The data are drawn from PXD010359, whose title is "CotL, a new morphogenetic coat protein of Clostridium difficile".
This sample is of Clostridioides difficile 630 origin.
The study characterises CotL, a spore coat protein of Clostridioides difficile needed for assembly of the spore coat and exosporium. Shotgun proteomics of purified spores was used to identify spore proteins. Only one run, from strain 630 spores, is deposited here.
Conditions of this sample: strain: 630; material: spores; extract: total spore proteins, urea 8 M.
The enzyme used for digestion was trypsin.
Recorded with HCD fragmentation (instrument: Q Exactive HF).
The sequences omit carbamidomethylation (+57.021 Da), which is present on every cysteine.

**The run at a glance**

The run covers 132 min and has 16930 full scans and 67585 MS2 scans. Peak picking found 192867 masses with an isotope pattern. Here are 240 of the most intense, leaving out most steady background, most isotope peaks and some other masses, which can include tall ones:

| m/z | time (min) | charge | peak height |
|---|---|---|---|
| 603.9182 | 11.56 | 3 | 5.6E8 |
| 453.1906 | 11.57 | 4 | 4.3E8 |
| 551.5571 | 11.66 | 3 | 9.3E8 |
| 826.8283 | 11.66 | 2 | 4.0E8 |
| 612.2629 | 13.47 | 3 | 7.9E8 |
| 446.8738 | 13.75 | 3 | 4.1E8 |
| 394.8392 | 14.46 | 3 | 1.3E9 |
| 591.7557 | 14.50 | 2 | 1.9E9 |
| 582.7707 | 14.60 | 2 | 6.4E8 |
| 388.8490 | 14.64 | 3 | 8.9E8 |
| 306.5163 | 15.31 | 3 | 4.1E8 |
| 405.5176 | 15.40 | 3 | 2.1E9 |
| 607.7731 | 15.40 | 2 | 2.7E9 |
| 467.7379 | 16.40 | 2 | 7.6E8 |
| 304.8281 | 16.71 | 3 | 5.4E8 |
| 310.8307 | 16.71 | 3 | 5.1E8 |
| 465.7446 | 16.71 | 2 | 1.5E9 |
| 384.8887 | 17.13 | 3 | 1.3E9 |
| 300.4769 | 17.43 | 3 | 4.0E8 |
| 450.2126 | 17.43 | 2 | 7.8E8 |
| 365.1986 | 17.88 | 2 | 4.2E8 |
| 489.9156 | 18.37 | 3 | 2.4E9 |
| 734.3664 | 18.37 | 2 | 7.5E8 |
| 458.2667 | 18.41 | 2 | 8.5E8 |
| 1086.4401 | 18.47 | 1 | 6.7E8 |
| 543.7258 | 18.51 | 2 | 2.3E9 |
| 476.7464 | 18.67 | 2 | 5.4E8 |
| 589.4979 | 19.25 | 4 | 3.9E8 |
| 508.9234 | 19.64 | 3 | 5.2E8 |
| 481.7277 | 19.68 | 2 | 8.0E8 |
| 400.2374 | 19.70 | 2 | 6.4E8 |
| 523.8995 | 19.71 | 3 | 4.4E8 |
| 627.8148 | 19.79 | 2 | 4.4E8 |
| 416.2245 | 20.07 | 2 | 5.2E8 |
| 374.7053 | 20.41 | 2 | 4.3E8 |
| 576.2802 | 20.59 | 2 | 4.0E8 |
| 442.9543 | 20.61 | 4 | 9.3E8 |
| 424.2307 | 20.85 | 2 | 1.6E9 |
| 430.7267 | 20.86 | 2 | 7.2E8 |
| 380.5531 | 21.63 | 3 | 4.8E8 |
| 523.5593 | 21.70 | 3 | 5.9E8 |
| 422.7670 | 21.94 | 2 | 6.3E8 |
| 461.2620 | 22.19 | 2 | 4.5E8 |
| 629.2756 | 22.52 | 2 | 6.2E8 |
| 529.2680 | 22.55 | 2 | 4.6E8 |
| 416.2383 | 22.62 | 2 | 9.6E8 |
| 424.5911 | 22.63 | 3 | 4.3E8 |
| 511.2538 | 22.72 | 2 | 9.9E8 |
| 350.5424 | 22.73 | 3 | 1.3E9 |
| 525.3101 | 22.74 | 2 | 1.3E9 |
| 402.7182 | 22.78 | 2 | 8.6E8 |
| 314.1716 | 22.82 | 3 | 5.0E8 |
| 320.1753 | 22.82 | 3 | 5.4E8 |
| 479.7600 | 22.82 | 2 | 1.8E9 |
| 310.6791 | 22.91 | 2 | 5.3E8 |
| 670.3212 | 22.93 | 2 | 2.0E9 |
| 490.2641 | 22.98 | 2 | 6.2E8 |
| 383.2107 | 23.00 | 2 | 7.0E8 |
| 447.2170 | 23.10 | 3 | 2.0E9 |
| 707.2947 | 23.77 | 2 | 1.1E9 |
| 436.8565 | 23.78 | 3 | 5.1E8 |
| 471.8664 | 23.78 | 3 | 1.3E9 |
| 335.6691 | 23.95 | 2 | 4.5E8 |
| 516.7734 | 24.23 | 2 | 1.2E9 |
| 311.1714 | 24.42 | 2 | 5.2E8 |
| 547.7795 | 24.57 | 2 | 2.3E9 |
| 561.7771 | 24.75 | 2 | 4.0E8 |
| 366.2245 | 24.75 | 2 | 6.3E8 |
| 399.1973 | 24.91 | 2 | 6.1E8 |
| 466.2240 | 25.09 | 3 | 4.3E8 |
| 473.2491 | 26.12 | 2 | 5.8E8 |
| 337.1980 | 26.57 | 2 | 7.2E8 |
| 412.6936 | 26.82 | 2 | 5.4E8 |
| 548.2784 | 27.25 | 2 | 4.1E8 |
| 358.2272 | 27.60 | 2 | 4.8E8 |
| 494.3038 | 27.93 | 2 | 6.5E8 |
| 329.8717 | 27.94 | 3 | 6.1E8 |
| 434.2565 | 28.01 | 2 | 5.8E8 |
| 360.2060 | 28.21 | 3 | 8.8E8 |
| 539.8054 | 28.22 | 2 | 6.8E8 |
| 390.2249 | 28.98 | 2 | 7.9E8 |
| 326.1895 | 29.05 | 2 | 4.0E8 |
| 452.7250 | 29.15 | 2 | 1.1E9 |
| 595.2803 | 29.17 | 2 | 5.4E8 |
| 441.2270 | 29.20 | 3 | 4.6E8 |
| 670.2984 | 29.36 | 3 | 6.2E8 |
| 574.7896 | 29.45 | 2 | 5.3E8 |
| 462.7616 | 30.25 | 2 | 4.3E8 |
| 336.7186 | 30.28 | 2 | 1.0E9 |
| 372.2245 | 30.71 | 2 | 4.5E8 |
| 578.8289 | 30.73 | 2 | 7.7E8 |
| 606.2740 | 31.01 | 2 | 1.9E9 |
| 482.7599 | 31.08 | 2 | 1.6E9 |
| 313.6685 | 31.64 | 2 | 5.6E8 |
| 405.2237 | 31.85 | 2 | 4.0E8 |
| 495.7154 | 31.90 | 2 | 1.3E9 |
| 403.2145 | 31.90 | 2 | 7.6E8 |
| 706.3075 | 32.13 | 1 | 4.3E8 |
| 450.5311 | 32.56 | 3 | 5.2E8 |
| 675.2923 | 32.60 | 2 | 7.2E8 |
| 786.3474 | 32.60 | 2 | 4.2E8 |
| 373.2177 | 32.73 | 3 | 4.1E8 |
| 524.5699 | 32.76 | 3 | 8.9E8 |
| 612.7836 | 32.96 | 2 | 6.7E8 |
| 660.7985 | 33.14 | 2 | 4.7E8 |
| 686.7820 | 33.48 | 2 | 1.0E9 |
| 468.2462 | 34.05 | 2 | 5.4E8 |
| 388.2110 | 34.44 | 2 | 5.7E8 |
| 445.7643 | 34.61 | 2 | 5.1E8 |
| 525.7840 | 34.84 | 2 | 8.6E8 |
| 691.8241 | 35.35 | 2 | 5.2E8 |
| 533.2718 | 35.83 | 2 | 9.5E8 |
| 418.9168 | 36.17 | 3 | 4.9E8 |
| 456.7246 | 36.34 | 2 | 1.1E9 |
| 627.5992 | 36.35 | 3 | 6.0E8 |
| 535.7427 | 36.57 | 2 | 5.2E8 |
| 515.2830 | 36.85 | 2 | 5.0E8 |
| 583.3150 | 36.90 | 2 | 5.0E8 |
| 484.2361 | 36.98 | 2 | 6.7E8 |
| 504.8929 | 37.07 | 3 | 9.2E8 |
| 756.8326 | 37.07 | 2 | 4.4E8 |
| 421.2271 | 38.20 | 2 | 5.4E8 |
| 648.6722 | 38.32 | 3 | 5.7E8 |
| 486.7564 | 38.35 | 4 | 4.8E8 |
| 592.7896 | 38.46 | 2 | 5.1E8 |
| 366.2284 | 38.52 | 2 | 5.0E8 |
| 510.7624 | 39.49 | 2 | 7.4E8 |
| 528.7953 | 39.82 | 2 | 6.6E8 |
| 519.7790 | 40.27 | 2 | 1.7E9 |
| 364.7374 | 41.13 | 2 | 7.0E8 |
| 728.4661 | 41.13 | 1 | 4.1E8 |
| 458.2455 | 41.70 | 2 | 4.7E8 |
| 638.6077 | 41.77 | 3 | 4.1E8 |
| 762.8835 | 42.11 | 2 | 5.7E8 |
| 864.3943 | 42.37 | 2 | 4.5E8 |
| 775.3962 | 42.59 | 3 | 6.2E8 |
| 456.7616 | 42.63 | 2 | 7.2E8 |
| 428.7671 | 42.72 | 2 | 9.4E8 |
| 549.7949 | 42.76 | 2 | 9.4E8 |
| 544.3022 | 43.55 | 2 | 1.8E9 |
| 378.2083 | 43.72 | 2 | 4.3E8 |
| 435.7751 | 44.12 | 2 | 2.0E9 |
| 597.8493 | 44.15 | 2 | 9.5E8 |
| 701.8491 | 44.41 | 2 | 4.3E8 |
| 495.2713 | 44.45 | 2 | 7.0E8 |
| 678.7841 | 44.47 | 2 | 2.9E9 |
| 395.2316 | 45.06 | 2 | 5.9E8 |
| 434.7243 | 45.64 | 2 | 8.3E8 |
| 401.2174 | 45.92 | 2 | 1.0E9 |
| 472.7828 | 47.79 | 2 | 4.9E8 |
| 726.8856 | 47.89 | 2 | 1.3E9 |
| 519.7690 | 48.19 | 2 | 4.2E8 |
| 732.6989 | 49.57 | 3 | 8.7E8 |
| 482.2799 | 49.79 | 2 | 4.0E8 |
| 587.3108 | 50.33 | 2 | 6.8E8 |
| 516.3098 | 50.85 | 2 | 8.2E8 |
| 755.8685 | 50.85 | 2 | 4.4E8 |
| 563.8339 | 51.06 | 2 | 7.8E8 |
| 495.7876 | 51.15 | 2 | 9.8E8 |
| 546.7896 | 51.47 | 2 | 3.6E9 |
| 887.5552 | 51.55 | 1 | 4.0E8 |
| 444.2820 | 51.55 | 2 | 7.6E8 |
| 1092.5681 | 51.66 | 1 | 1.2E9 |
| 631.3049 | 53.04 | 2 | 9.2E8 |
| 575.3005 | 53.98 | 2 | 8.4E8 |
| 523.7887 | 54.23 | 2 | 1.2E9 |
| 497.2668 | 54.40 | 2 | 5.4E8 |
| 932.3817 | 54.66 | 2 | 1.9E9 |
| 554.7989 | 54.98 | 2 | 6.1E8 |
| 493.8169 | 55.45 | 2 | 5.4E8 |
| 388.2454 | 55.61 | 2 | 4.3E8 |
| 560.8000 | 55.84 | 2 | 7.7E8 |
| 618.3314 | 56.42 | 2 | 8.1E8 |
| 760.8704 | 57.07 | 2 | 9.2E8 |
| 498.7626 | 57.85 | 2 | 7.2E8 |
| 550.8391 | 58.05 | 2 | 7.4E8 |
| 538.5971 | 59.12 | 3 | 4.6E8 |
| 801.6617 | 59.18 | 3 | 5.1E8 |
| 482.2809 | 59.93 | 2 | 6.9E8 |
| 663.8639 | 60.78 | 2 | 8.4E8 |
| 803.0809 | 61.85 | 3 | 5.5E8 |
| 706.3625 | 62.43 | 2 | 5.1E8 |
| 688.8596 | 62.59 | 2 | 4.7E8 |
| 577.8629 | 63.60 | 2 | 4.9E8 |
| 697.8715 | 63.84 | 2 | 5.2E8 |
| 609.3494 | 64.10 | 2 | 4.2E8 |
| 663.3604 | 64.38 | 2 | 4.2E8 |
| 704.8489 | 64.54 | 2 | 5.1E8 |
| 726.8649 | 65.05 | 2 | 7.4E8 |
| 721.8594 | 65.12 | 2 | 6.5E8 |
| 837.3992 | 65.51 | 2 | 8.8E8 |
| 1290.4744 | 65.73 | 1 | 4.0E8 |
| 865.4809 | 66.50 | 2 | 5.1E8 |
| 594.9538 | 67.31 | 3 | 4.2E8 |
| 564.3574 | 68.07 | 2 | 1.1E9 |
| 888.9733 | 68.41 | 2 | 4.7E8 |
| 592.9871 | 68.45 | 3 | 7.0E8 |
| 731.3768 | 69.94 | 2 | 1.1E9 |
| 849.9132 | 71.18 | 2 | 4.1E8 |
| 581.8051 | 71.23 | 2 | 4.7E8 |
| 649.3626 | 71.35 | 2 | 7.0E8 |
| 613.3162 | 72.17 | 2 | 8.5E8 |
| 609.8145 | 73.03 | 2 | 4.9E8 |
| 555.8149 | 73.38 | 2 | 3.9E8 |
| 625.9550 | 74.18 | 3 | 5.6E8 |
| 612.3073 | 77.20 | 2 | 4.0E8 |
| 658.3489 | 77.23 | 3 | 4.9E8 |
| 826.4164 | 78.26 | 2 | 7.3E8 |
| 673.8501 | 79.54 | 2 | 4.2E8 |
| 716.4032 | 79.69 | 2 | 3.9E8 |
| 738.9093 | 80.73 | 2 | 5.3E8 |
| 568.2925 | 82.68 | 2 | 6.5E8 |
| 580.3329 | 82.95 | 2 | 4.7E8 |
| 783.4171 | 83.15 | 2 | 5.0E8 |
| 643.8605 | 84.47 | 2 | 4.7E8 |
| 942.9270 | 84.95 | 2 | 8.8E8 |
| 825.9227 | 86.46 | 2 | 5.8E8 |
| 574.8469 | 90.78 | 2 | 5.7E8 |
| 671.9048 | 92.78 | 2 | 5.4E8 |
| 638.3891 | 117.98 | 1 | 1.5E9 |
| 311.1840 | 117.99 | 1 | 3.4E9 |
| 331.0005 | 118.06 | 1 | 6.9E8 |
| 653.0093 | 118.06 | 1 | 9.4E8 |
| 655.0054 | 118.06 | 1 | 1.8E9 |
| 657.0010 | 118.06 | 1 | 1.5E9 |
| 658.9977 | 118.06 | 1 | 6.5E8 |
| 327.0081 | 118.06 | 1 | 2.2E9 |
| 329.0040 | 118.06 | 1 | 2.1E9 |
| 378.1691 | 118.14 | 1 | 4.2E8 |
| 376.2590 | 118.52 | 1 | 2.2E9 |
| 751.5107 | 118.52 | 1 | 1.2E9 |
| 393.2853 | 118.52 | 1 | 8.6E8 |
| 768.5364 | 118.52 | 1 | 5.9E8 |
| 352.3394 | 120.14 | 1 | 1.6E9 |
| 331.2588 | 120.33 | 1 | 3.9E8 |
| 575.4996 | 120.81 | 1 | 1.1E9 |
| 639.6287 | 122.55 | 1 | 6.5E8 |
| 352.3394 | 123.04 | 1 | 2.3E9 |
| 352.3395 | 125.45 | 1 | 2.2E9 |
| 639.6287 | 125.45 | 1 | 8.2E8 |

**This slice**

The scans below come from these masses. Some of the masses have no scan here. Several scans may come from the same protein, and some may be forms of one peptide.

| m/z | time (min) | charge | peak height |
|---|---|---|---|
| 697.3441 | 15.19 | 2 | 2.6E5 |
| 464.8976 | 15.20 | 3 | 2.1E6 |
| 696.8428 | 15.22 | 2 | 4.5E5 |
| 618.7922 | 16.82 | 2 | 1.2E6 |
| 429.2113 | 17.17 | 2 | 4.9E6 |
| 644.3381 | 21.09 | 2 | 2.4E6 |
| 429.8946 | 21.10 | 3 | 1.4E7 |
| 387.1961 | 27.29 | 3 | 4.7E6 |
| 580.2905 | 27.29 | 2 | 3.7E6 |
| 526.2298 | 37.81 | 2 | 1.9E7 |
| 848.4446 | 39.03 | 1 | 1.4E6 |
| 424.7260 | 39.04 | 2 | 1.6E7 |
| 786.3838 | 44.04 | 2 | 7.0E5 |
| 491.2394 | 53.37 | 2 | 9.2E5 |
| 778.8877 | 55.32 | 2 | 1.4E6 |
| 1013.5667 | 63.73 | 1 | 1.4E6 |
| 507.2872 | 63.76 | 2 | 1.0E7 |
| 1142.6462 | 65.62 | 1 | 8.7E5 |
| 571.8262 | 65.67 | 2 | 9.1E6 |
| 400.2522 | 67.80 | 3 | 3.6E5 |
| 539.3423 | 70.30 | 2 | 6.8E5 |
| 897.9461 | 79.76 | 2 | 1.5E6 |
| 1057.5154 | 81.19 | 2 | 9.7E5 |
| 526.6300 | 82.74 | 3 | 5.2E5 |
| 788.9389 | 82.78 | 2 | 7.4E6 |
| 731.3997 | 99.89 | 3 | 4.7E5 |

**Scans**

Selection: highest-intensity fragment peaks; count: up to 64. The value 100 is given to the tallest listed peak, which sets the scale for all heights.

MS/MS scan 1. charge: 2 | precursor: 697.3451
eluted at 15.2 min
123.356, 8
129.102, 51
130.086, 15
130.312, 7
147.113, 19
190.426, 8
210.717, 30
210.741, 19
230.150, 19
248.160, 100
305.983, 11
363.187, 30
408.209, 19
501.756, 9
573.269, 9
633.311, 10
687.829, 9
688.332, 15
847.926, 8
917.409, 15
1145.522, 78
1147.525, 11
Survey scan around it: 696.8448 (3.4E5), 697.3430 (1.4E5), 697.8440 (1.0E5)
Call: RMKEEENIDTK as its M+1 isotope
Match confidence: 90%
Peak annotations: y2 = 248.160 | b9 = 1145.522 | y1-H2O = 129.102 | y3 = 363.187 | y1 = 147.113 | y2-H2O = 230.150 | b7 = 917.409 | y1-NH3 = 130.086 | precursor-NH3²⁺ = 688.332 | b9²⁺ = 573.269

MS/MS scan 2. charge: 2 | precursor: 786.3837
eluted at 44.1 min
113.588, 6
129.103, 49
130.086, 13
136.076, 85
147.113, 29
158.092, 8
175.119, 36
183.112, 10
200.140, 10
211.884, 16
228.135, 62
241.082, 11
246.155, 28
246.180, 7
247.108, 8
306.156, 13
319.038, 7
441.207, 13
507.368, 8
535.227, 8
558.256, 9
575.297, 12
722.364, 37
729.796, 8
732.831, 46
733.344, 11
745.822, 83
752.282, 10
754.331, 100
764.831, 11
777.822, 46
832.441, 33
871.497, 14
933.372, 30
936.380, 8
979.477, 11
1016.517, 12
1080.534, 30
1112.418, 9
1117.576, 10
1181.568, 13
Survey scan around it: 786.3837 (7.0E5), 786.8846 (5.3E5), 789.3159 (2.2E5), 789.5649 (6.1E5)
Call: LNYTTM(+15.99)SEEQIVK
Match confidence: 95%
Peak annotations: immonium Y = 136.076 | b2 = 228.135 | y1-H2O = 129.103 | y7 = 832.441 | y9 = 1080.534 | y1 = 147.113 | y10 = 1181.568 | y1-NH3 = 130.086 | y8 = 979.477 | a2 = 200.140 | y10-CH4SO = 1117.576 | y2 = 246.180

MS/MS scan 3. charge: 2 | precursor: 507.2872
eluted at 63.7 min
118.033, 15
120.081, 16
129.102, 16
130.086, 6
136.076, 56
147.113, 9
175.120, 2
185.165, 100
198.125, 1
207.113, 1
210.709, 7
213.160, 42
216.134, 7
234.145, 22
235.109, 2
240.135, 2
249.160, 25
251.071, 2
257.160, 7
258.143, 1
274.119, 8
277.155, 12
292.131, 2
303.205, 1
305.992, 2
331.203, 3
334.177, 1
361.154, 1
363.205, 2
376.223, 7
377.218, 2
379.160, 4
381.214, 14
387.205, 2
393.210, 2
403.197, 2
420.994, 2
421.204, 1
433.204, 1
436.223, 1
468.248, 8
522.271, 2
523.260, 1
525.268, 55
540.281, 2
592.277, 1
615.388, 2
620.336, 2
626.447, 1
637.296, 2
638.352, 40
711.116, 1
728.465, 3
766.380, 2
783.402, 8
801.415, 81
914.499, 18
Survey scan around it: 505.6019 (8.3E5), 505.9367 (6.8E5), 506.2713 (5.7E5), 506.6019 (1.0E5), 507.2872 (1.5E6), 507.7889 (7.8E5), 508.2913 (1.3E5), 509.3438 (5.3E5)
Call: VLYLGSFSK
Match confidence: 90%
Could also be: VLYIGSFSK, probability 10%
Peak annotations, assuming the first: a2 = 185.165 | y7 = 801.415 | immonium Y = 136.076 | y5 = 525.268 | b2 = 213.160 | y6 = 638.352 | int LY-CO = 249.160 | y2 = 234.145 | y8 = 914.499 | y1-H2O = 129.102 | immonium F = 120.081 | y3 = 381.214 | int LY = 277.155 | y1 = 147.113 | y4 = 468.248 | int GSF-H2O = 274.119 | y7-H2O = 783.402 | y2-H2O = 216.134 | b3 = 376.223 | y1-NH3 = 130.086 | int GSFS = 379.160 | int LGS-H2O = 240.135 | int GSF = 292.131 | y6-H2O = 620.336 | y3-H2O = 363.205 | int SF = 235.109 | int LGS = 258.143 | int YLG = 334.177 | int SF-CO = 207.113

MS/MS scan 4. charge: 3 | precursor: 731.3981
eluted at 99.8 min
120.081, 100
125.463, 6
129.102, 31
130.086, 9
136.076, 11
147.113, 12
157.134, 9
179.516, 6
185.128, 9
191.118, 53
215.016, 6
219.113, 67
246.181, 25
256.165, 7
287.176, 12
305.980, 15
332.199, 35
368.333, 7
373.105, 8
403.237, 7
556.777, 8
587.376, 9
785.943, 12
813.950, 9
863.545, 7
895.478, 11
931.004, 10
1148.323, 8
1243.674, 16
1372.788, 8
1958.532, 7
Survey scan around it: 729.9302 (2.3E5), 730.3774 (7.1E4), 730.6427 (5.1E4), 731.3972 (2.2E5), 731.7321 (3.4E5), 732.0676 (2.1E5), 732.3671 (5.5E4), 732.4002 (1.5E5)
Call: FALAYGPTKGEDELLDLLVK
Match confidence: 90%
Peak annotations: immonium F = 120.081 | b2 = 219.113 | a2 = 191.118 | b3 = 332.199 | y1-H2O = 129.102 | y2 = 246.181 | y11 = 1243.674 | y1 = 147.113 | immonium Y = 136.076 | y16²⁺ = 895.478 | y17²⁺ = 931.004 | y1-NH3 = 130.086 | y15²⁺ = 813.950 | y5 = 587.376 | int AL = 185.128 | int AL-CO = 157.134 | b4 = 403.237 | int ALA = 256.165

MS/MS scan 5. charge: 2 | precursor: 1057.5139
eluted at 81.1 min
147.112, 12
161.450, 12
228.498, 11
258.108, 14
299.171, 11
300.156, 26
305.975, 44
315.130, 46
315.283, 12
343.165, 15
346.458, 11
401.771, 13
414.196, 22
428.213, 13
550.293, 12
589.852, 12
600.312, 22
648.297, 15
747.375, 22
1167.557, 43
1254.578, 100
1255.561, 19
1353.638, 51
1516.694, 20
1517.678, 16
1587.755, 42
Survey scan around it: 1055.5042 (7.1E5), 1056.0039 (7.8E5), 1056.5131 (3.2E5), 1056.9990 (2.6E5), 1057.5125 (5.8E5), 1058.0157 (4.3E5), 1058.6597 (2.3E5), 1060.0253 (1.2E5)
Call: AIDAGVAYVSGESFFANNGPK
Match confidence: 99%
Peak annotations: y12 = 1254.578 | y13 = 1353.638 | y11 = 1167.557 | y15 = 1587.755 | b3 = 300.156 | y6 = 600.312 | y7 = 747.375 | y14 = 1516.694 | b5 = 428.213 | y1 = 147.112 | int AGVA = 299.171

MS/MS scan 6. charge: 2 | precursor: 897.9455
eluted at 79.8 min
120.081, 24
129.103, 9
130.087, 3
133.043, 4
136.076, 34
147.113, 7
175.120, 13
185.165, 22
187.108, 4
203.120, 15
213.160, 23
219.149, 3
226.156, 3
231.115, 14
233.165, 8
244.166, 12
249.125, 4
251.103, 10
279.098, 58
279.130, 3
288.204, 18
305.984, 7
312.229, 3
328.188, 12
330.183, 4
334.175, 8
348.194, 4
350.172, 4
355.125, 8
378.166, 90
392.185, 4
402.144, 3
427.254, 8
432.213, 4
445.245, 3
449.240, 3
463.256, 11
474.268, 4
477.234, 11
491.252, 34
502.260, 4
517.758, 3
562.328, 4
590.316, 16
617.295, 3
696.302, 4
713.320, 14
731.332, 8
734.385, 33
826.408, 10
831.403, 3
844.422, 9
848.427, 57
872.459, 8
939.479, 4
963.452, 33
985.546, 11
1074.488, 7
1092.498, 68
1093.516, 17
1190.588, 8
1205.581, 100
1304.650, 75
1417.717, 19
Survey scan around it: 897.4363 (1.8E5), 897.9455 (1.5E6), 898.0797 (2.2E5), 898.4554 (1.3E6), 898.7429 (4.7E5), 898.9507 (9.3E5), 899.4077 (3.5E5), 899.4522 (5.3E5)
Call: YDVIVIEDNPYGEIR
Match confidence: 99%
Peak annotations: y10 = 1205.581 | b3 = 378.166 | y11 = 1304.650 | y9 = 1092.498 | b2 = 279.098 | y7 = 848.427 | immonium Y = 136.076 | b4 = 491.252 | y8 = 963.452 | y6 = 734.385 | int VI = 213.160 | int VI-CO = 185.165 | y2 = 288.204 | b5 = 590.316 | y1 = 175.120 | int DVI = 328.188 | a4 = 463.256 | a2 = 251.103 | int DVIV = 427.254 | y9-H2O = 1074.488 | a3 = 350.172 | y4 = 474.268 | a5 = 562.328 | y7-NH3 = 831.403 | int VIV = 312.229

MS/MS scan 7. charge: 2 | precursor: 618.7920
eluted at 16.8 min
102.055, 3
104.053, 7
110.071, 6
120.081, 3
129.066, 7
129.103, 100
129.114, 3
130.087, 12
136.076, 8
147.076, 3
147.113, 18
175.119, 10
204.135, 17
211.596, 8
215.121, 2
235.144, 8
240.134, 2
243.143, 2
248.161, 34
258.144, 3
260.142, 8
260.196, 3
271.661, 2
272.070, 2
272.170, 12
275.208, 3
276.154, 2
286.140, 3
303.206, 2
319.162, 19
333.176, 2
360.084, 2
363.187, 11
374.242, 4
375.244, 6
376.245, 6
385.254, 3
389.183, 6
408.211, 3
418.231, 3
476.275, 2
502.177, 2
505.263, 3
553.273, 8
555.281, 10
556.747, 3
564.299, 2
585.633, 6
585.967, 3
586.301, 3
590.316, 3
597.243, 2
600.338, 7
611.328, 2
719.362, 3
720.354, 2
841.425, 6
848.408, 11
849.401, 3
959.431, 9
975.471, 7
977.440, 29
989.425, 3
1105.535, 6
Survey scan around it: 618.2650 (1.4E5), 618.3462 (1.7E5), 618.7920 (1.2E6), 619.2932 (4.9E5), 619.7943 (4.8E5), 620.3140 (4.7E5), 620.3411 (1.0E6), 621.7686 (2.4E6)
Call: MKEEENIDTK
Match confidence: 99%
Peak annotations: y1-H2O = 129.103 | y2 = 248.161 | y8 = 977.440 | y1 = 147.113 | y1-NH3 = 130.087 | y7 = 848.408 | y3 = 363.187 | y8-H2O = 959.431 | b2 = 260.142 | y9²⁺ = 553.273 | immonium M = 104.053 | y9 = 1105.535 | b3 = 389.183 | b8 = 989.425 | immonium E = 102.055 | y5 = 590.316 | y6 = 719.362 | y4 = 476.275 | int EEEN = 502.177

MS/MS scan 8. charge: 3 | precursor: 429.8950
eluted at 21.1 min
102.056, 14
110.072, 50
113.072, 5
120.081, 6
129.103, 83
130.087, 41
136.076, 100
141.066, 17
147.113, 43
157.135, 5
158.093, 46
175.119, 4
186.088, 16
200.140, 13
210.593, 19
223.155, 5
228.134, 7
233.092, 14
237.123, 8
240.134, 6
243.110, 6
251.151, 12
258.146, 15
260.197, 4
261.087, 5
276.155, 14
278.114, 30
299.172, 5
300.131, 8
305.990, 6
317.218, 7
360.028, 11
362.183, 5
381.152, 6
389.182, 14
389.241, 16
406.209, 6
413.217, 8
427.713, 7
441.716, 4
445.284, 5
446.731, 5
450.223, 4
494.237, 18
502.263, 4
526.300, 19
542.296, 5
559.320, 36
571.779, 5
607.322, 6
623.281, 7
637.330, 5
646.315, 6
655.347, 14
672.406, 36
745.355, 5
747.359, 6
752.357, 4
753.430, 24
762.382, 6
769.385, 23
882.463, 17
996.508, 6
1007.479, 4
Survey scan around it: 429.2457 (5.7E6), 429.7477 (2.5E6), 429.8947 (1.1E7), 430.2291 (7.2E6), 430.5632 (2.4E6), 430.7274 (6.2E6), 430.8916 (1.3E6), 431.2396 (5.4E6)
Call: KYNLNEHIEK
Match confidence: 99%
Peak annotations: immonium Y = 136.076 | y1-H2O = 129.103 | immonium H = 110.072 | y1 = 147.113 | y1-NH3 = 130.087 | int YN = 278.114 | y6 = 769.385 | y4 = 526.300 | int LNEH = 494.237 | y7 = 882.463 | y3 = 389.241 | y2-H2O = 258.146 | y2 = 276.155 | immonium E = 102.056 | y5 = 655.347 | b3-NH3 = 389.182 | int NL-CO = 200.140 | int HI = 251.151 | int NL = 228.134 | b3 = 406.209 | y8 = 996.508 | int NEH = 381.152 | b6 = 762.382 | int HI-CO = 223.155 | b6-NH3 = 745.355 | y5-H2O = 637.330 | y9-NH3²⁺ = 571.779 | y6-NH3 = 752.357 | b7²⁺ = 450.223 | b7-NH3²⁺ = 441.716 | b4-NH3 = 502.263

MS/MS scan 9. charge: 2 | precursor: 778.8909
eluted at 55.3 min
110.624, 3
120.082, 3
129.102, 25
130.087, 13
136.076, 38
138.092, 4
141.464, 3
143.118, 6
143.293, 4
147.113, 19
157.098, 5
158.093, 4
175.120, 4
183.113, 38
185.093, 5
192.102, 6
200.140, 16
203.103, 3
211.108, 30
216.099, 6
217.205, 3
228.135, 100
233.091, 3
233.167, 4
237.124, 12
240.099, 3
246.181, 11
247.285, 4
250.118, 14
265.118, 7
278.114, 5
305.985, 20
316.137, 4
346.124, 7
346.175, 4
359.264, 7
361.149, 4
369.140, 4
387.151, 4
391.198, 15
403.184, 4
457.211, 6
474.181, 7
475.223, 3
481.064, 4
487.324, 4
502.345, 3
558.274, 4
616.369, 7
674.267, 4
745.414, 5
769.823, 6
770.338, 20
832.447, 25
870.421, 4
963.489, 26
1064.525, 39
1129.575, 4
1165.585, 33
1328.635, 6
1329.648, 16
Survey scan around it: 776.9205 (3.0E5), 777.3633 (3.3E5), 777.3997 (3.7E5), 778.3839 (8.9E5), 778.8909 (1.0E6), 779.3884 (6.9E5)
Call: LNYTTMSEEQIVK as its M+1 isotope
Match confidence: 99%
Peak annotations: b2 = 228.135 | y9 = 1064.525 | immonium Y = 136.076 | y10 = 1165.585 | b2-NH3 = 211.108 | y8 = 963.489 | y7 = 832.447 | y1-H2O = 129.102 | y1 = 147.113 | y11 isotope = 1329.648 | a2 = 200.140 | b3 = 391.198 | int NY-CO = 250.118 | y1-NH3 = 130.087 | int YT-CO = 237.124 | y2 = 246.181 | int YT = 265.118 | int SEEQ = 474.181 | y3 = 359.264 | int SEE = 346.124 | y5 = 616.369 | y11 = 1328.635 | y6 = 745.414 | int TT-H2O = 185.093 | int NY = 278.114 | y4 = 487.324 | int EEQ = 387.151 | int EEQ-H2O = 369.140 | b4-NH3 = 475.223 | int TT = 203.103

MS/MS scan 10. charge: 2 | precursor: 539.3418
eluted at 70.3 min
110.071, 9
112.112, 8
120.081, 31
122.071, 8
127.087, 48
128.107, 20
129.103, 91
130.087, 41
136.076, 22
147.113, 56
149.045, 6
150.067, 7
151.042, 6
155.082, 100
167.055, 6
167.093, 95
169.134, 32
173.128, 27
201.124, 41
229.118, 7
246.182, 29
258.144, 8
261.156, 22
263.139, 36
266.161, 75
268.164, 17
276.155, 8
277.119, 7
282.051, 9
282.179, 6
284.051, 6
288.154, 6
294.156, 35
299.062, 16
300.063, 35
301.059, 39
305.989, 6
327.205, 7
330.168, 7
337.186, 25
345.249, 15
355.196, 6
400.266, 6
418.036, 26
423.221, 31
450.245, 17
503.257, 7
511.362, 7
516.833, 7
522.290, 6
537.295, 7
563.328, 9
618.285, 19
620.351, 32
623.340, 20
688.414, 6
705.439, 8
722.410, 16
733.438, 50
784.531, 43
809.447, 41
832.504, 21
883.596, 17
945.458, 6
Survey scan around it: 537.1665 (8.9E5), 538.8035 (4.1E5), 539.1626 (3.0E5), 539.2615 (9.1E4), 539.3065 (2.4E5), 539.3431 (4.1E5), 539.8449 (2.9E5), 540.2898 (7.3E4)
Call: unidentified

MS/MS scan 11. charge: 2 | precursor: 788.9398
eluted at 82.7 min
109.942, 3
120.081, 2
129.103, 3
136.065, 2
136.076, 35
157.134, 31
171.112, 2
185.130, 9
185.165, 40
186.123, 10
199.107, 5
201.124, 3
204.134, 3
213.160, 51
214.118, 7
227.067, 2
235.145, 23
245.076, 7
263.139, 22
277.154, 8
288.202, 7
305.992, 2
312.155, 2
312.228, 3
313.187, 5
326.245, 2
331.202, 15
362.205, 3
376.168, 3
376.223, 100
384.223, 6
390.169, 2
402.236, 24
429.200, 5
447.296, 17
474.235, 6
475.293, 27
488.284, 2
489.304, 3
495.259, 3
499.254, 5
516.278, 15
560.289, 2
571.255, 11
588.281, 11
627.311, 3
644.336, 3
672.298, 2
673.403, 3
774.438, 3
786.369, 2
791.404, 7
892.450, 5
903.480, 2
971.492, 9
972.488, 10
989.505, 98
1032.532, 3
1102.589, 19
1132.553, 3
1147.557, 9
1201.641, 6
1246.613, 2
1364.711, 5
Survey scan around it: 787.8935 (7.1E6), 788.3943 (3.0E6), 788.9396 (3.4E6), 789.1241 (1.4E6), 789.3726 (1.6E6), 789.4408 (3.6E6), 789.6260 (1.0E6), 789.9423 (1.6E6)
Call: VIYVIPTFQNPTGK
Match confidence: 99%
Peak annotations: b3 = 376.223 | y9 = 989.505 | b2 = 213.160 | a2 = 185.165 | immonium Y = 136.076 | b4 = 475.293 | y4 = 402.236 | int YV-CO = 235.145 | int YV = 263.139 | y10 = 1102.589 | a4 = 447.296 | y5 = 516.278 | int PTFQN = 588.281 | y9-H2O isotope = 972.488 | y2-H2O = 186.123 | y9-H2O = 971.492 | int IY = 277.154 | y7 = 791.404 | int PTFQ = 474.235 | y4-H2O = 384.223 | int PT = 199.107 | y8 = 892.450 | y12 = 1364.711 | y5-NH3 = 499.254 | y6 = 644.336 | y9²⁺ = 495.259 | int IYVI = 489.304 | y6-NH3 = 627.311 | y2 = 204.134 | y1-H2O = 129.103 | immonium F = 120.081 | int PT-CO = 171.112

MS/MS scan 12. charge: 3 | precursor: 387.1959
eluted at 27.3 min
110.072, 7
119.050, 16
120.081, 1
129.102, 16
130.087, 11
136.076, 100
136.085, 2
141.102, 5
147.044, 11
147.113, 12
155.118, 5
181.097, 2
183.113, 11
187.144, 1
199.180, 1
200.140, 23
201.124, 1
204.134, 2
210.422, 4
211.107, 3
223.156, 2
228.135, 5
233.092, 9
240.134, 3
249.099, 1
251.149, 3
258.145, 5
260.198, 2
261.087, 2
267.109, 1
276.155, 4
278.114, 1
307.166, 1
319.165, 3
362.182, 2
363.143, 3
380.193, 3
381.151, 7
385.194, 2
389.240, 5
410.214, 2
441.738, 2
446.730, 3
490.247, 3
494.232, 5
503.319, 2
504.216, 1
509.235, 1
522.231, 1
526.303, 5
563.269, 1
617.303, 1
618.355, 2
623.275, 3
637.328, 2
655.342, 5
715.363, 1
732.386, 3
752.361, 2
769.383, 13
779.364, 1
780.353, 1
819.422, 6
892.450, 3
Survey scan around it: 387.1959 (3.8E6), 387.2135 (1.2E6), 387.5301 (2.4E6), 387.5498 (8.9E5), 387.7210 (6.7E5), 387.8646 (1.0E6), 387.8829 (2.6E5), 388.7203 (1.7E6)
Relative to scan 8, the neutral mass is about 128.10 Da lighter. Recurring here: scan 8's y1, y2, y3, y4, y5 and y6. Moved by the same mass: that scan's b3 to 278.114 (b2 here).
Call: YNLNEHIEK
Match confidence: 99%
Peak annotations: immonium Y = 136.076 | int NL-CO = 200.140 | y1-H2O = 129.102 | y6 = 769.383 | y1 = 147.113 | y1-NH3 = 130.087 | immonium H = 110.072 | int NEH = 381.151 | y2-H2O = 258.145 | int NL = 228.135 | int LNEH = 494.232 | y5 = 655.342 | y3 = 389.240 | y4 = 526.303 | y2 = 276.155 | y5-H2O²⁺ = 319.165 | y8-NH3²⁺ = 490.247 | int NEH-H2O = 363.143 | int HI = 251.149 | int EHI = 380.193 | y6²⁺ = 385.194 | y7²⁺ = 441.738 | y6-NH3 = 752.361 | int EHI-H2O = 362.182 | b2-NH3 = 261.087 | y5-H2O = 637.328 | int HI-CO = 223.156 | b2 = 278.114 | int EH = 267.109 | int EH-H2O = 249.099 | int EHIE = 509.235

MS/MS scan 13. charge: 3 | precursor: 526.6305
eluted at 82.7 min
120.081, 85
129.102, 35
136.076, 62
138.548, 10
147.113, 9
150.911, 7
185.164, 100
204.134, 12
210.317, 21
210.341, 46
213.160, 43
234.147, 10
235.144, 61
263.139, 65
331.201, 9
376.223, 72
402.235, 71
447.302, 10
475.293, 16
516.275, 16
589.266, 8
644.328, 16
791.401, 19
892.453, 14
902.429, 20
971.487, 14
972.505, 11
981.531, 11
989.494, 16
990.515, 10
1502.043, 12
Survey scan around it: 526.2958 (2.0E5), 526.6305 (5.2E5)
Call: VIYVIPTFQNPTGK as its M+1 isotope
Match confidence: 99%
Peak annotations: a2 = 185.164 | immonium F = 120.081 | b3 = 376.223 | y4 = 402.235 | int YV = 263.139 | immonium Y = 136.076 | int YV-CO = 235.144 | b2 = 213.160 | y1-H2O = 129.102 | y7 = 791.401 | y5 = 516.275 | y9 = 989.494 | y6 = 644.328 | b4 = 475.293 | y9-H2O = 971.487 | y8 = 892.453 | y2 = 204.134 | y1 = 147.113

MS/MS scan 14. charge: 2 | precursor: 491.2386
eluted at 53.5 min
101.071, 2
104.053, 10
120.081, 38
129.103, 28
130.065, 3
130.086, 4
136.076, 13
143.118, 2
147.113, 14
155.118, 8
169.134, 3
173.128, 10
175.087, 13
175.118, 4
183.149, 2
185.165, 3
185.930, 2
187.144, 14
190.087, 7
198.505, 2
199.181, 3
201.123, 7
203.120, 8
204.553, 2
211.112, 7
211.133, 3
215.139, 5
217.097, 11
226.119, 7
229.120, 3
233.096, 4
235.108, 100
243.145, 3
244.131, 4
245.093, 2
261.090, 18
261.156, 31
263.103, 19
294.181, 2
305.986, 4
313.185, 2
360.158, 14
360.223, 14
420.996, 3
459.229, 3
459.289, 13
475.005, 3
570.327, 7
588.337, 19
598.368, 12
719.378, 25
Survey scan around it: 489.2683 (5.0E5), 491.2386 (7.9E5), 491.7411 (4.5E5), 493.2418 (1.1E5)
Call: DFMEVVNK
Match confidence: 99%
Peak annotations: a2 = 235.108 | immonium F = 120.081 | y2 = 261.156 | y1-H2O = 129.103 | y6 = 719.378 | b2 = 263.103 | y5 = 588.337 | int ME = 261.090 | y3 = 360.223 | int MEV = 360.158 | y1 = 147.113 | y4 = 459.289 | immonium M = 104.053 | y5-H2O = 570.327 | int EV-CO = 201.123 | int ME-CO = 233.096 | y1-NH3 = 130.086 | y2-NH3 = 244.131 | int EV = 229.120 | int MEVV = 459.229 | y2-H2O = 243.145 | int VVN = 313.185 | b2-H2O = 245.093

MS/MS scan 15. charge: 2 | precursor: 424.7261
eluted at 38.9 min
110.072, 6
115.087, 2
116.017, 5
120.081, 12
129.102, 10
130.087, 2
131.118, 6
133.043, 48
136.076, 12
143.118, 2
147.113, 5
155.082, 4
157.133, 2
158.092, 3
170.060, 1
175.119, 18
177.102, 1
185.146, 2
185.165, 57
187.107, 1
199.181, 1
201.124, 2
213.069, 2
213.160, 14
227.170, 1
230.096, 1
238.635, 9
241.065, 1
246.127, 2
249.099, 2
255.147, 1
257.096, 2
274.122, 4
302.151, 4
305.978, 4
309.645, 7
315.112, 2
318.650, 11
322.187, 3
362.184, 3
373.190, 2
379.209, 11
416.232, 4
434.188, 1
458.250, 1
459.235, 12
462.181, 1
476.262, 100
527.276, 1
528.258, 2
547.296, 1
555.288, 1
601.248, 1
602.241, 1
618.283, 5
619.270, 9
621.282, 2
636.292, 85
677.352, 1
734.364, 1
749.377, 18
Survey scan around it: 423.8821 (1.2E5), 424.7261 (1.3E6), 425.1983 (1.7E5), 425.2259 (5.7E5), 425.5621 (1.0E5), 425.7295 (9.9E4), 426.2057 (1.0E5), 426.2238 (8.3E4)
Call: VLCPGFR
Match confidence: 99%
Peak annotations: y4 = 476.262 | y5 = 636.292 | a2 = 185.165 | immonium C(cam) = 133.043 | y1 = 175.119 | y6 = 749.377 | b2 = 213.160 | immonium F = 120.081 | y4-NH3 = 459.235 | y3 = 379.209 | y5²⁺ = 318.650 | y4²⁺ = 238.635 | y5-NH3 = 619.270 | int PG = 155.082 | int LC = 274.122 | int PGF = 302.151 | y2 = 322.187 | y1-NH3 = 158.092 | y3-NH3 = 362.184 | b3 = 373.190 | int CPG = 315.112 | int LC-CO = 246.127 | int CPGF = 462.181 | y4-H2O = 458.250

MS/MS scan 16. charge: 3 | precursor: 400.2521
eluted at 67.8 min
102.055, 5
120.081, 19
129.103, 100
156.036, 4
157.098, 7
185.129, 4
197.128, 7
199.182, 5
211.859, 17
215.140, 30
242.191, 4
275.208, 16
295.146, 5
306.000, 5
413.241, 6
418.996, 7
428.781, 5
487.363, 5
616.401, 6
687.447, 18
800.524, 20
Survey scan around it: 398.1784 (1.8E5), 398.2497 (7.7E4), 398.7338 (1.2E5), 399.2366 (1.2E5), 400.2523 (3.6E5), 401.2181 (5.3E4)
Call: GVEILAEVIKK
Match confidence: 95%
Peak annotations: a2 = 129.103 | y7 = 800.524 | y6 = 687.447 | y2 = 275.208 | b2 = 157.098 | y5 = 616.401 | int LAEV = 413.241 | immonium E = 102.055 | y4 = 487.363 | int LA = 185.129

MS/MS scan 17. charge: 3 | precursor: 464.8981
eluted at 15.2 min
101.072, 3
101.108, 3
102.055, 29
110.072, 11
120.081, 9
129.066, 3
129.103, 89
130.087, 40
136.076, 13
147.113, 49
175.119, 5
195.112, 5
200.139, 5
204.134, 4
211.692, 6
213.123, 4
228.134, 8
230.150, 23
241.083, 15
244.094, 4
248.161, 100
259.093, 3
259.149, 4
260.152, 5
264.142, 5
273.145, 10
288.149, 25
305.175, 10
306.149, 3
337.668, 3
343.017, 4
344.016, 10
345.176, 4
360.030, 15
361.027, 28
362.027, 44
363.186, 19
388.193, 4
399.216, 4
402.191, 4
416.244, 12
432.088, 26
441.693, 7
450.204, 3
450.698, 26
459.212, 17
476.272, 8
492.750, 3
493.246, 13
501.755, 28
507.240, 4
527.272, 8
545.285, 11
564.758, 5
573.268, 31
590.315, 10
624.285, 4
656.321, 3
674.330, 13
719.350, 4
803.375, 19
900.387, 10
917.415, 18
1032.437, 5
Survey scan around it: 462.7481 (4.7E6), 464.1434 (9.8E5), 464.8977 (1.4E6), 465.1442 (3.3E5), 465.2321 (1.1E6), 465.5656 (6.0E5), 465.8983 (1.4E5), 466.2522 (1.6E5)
Relative to scan 7, the neutral mass is about 156.10 Da heavier. Shared peaks include scan 7's y1, y2, y3, y4 and y5. Shifted by that mass: scan 7's b2 to 416.244 (b3 here), b3 to 545.285 (b4 here).
Call: RMKEEENIDTK
Match confidence: 99%
Peak annotations: y2 = 248.161 | y1-H2O = 129.103 | y1 = 147.113 | y1-NH3 = 130.087 | b9²⁺ = 573.268 | immonium E = 102.055 | b7-NH3²⁺ = 450.698 | b2 = 288.149 | y2-H2O = 230.150 | b6 = 803.375 | y3 = 363.186 | b7 = 917.415 | b7²⁺ = 459.212 | int EE-H2O = 241.083 | b5 = 674.330 | b3 = 416.244 | b4 = 545.285 | b7-NH3 = 900.387 | b4²⁺ = 273.145 | y5 = 590.315 | int NI = 228.134 | y4 = 476.272 | b4-H2O = 527.272 | int NI-CO = 200.139 | b9-NH3²⁺ = 564.758 | a2 = 260.152 | b4-H2O²⁺ = 264.142 | b6²⁺ = 402.191 | b3-NH3 = 399.216 | int EN = 244.094 | b8-NH3²⁺ = 507.240 | y3-H2O = 345.176 | b5²⁺ = 337.668 | int EE = 259.093 | immonium K = 101.108 | b5-H2O = 656.321 | b7-H2O²⁺ = 450.204

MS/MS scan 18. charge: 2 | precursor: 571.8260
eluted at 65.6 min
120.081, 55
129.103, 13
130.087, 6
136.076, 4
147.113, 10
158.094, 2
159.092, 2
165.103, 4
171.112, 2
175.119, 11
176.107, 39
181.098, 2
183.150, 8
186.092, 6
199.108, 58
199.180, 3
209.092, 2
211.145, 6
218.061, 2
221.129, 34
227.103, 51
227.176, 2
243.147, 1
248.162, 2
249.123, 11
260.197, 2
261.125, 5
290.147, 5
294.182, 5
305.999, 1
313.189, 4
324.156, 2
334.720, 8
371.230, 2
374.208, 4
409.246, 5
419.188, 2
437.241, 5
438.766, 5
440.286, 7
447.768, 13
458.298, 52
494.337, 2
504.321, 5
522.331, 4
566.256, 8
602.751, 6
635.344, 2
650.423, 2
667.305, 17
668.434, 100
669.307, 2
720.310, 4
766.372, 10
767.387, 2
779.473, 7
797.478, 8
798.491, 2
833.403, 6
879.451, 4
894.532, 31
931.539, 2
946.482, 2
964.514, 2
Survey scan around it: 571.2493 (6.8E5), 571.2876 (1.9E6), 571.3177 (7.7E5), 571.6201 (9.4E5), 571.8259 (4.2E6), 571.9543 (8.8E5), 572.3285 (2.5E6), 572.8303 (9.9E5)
Call: FTPEPLPTLK
Match confidence: 95%
Peak annotations: y6 = 668.434 | int TP = 199.108 | immonium F = 120.081 | y4 = 458.298 | int PE = 227.103 | a2 = 221.129 | y8 = 894.532 | y8²⁺ = 447.768 | y1-H2O = 129.103 | b2 = 249.123 | y1 = 147.113 | y7 = 797.478 | int PL-CO = 183.150 | y6²⁺ = 334.720 | y7-H2O = 779.473 | y4-H2O = 440.286 | y1-NH3 = 130.087 | int PL = 211.145 | int PLPT = 409.246 | y8-H2O²⁺ = 438.766 | int PEPL = 437.241 | int PLPTL = 522.331 | y2 = 260.197 | int PEP = 324.156 | int TP-H2O = 181.098 | int PE-H2O = 209.092 | y6-H2O = 650.423 | int TP-CO = 171.112 | int PEPLPT = 635.344
Likely also present: GCNKPYILVTFEDR/3 at m/z 571.29, with y1 = 175.119 | b2 = 218.061 | y2 = 290.147 | y3 = 419.188 | y4 = 566.256 | y5 = 667.305 | b6 = 720.310 | y6 = 766.372 | b7 = 833.403 | b8 = 946.482

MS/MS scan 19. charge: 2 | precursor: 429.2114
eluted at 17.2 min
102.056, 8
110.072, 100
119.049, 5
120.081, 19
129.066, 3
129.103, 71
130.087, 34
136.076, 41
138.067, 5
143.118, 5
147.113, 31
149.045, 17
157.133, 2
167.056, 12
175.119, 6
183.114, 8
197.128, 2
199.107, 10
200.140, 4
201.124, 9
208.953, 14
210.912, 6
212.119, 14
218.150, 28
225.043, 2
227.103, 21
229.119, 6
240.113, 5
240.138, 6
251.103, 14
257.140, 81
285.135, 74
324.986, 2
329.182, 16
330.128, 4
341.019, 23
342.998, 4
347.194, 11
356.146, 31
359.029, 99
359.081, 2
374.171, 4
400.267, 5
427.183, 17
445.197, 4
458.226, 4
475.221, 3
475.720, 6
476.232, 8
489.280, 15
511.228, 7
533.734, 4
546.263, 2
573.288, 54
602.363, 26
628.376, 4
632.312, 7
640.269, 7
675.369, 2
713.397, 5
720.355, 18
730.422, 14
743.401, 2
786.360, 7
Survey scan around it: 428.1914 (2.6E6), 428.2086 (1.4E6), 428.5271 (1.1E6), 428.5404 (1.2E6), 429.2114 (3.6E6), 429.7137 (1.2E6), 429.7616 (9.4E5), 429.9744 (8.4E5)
Call: HFPEEAK
Match confidence: 99%
Peak annotations: immonium H = 110.072 | a2 = 257.140 | b2 = 285.135 | y1-H2O = 129.103 | y5 = 573.288 | y1-NH3 = 130.087 | y1 = 147.113 | int PEE = 356.146 | y2 = 218.150 | int PE = 227.103 | immonium F = 120.081 | y6 = 720.355 | int PEEA = 427.183 | y3-H2O = 329.182 | y3 = 347.194 | int PE-CO = 199.107 | y2-NH3 = 201.124 | y4 = 476.232 | immonium E = 102.056 | b5 = 640.269 | b4 = 511.228 | int EEA = 330.128 | y2-H2O = 200.140 | y4-H2O = 458.226 | int FPE = 374.171

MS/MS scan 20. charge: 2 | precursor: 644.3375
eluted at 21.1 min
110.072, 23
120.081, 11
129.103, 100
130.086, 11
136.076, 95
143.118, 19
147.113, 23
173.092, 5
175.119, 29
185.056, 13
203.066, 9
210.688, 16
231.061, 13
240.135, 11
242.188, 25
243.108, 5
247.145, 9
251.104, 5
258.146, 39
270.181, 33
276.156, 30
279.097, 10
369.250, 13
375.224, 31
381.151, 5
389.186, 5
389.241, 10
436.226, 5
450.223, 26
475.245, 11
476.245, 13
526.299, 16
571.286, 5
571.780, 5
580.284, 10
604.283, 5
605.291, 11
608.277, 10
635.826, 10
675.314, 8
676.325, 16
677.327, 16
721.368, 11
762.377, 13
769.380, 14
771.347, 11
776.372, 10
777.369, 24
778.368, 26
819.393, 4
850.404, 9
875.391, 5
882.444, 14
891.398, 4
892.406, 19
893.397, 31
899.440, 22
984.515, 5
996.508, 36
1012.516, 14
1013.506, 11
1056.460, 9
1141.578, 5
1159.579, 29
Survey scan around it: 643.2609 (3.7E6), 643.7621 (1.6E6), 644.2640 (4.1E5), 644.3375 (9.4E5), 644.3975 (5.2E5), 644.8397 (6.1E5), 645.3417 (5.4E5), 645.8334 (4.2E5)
The same neutral mass as scan 8, in a different charge state and at about the same time. Recurring here: scan 8's b6, b7²⁺, y1, y2, y3, y4, y6 and y8.
Call: KYNLNEHIEK
Match confidence: 99%
Peak annotations: y1-H2O = 129.103 | immonium Y = 136.076 | y2-H2O = 258.146 | y8 = 996.508 | y2 = 276.156 | y9 = 1159.579 | b7²⁺ = 450.223 | immonium H = 110.072 | y1 = 147.113 | b7 = 899.440 | y4 = 526.299 | b8 = 1012.516 | y6 = 769.380 | b6 = 762.377 | y1-NH3 = 130.086 | y3 = 389.241 | y9²⁺ = 580.284 | precursor-NH3²⁺ = 635.826 | y9-NH3²⁺ = 571.780 | b9 = 1141.578 | b3-NH3 = 389.186 | int NEH = 381.151 | b9²⁺ = 571.286

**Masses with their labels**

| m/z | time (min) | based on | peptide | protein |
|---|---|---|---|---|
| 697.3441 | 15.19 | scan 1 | RMKEEENIDTK as its M+1 isotope | Pyridoxal phosphate-dependent transferase (Q182A9) |
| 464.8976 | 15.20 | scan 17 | RMKEEENIDTK | Pyridoxal phosphate-dependent transferase (Q182A9) |
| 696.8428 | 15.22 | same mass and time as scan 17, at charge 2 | RMKEEENIDTK | Pyridoxal phosphate-dependent transferase (Q182A9) |
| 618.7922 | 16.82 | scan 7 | MKEEENIDTK | Pyridoxal phosphate-dependent transferase (Q182A9) |
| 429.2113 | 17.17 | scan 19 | HFPEEAK | Pyridoxal phosphate-dependent transferase (Q182A9) |
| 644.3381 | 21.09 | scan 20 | KYNLNEHIEK | Pyridoxal phosphate-dependent transferase (Q182A9) |
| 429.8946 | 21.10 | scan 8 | KYNLNEHIEK | Pyridoxal phosphate-dependent transferase (Q182A9) |
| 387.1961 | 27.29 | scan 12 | YNLNEHIEK | Pyridoxal phosphate-dependent transferase (Q182A9) |
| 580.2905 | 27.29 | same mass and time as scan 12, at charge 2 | YNLNEHIEK | Pyridoxal phosphate-dependent transferase (Q182A9) |
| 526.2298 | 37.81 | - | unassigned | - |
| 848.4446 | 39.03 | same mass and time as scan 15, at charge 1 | VLCPGFR | Pyridoxal phosphate-dependent transferase (Q182A9) |
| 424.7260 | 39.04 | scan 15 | VLCPGFR | Pyridoxal phosphate-dependent transferase (Q182A9) |
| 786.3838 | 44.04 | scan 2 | LNYTTM(+15.99)SEEQIVK | Pyridoxal phosphate-dependent transferase (Q182A9) |
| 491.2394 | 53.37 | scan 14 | DFMEVVNK | Pyridoxal phosphate-dependent transferase (Q182A9) |
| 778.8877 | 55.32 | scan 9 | LNYTTMSEEQIVK as its M+1 isotope | Pyridoxal phosphate-dependent transferase (Q182A9) |
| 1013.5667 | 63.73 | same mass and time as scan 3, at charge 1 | VLYLGSFSK | Pyridoxal phosphate-dependent transferase (Q182A9) |
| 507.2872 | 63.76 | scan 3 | VLYLGSFSK | Pyridoxal phosphate-dependent transferase (Q182A9) |
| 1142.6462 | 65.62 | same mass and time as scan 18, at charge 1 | FTPEPLPTLK | Pyridoxal phosphate-dependent transferase (Q182A9) |
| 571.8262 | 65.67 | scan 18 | FTPEPLPTLK | Pyridoxal phosphate-dependent transferase (Q182A9) |
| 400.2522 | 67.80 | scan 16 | GVEILAEVIKK | Pyridoxal phosphate-dependent transferase (Q182A9) |
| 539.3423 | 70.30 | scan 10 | unassigned | - |
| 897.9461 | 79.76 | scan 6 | YDVIVIEDNPYGEIR | Pyridoxal phosphate-dependent transferase (Q182A9) |
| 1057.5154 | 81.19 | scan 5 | AIDAGVAYVSGESFFANNGPK | Pyridoxal phosphate-dependent transferase (Q182A9) |
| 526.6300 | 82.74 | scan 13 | VIYVIPTFQNPTGK as its M+1 isotope | Pyridoxal phosphate-dependent transferase (Q182A9) |
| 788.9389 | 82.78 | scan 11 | VIYVIPTFQNPTGK | Pyridoxal phosphate-dependent transferase (Q182A9) |
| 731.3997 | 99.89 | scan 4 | FALAYGPTKGEDELLDLLVK | Pyridoxal phosphate-dependent transferase (Q182A9) |

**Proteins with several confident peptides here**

- Scans 1, 2, 3, 4, 5, 6, 7, 8, 9, 11, 12, 13, 14, 15, 16, 17, 18, 19 and 20: 15 peptides of Pyridoxal phosphate-dependent transferase (CD630_24240, Q182A9). These scans cover residues 64-94, 170-183, 192-224, 232-247, 286-295, 314-320, 347-367 and 372-395 of its 402 residues.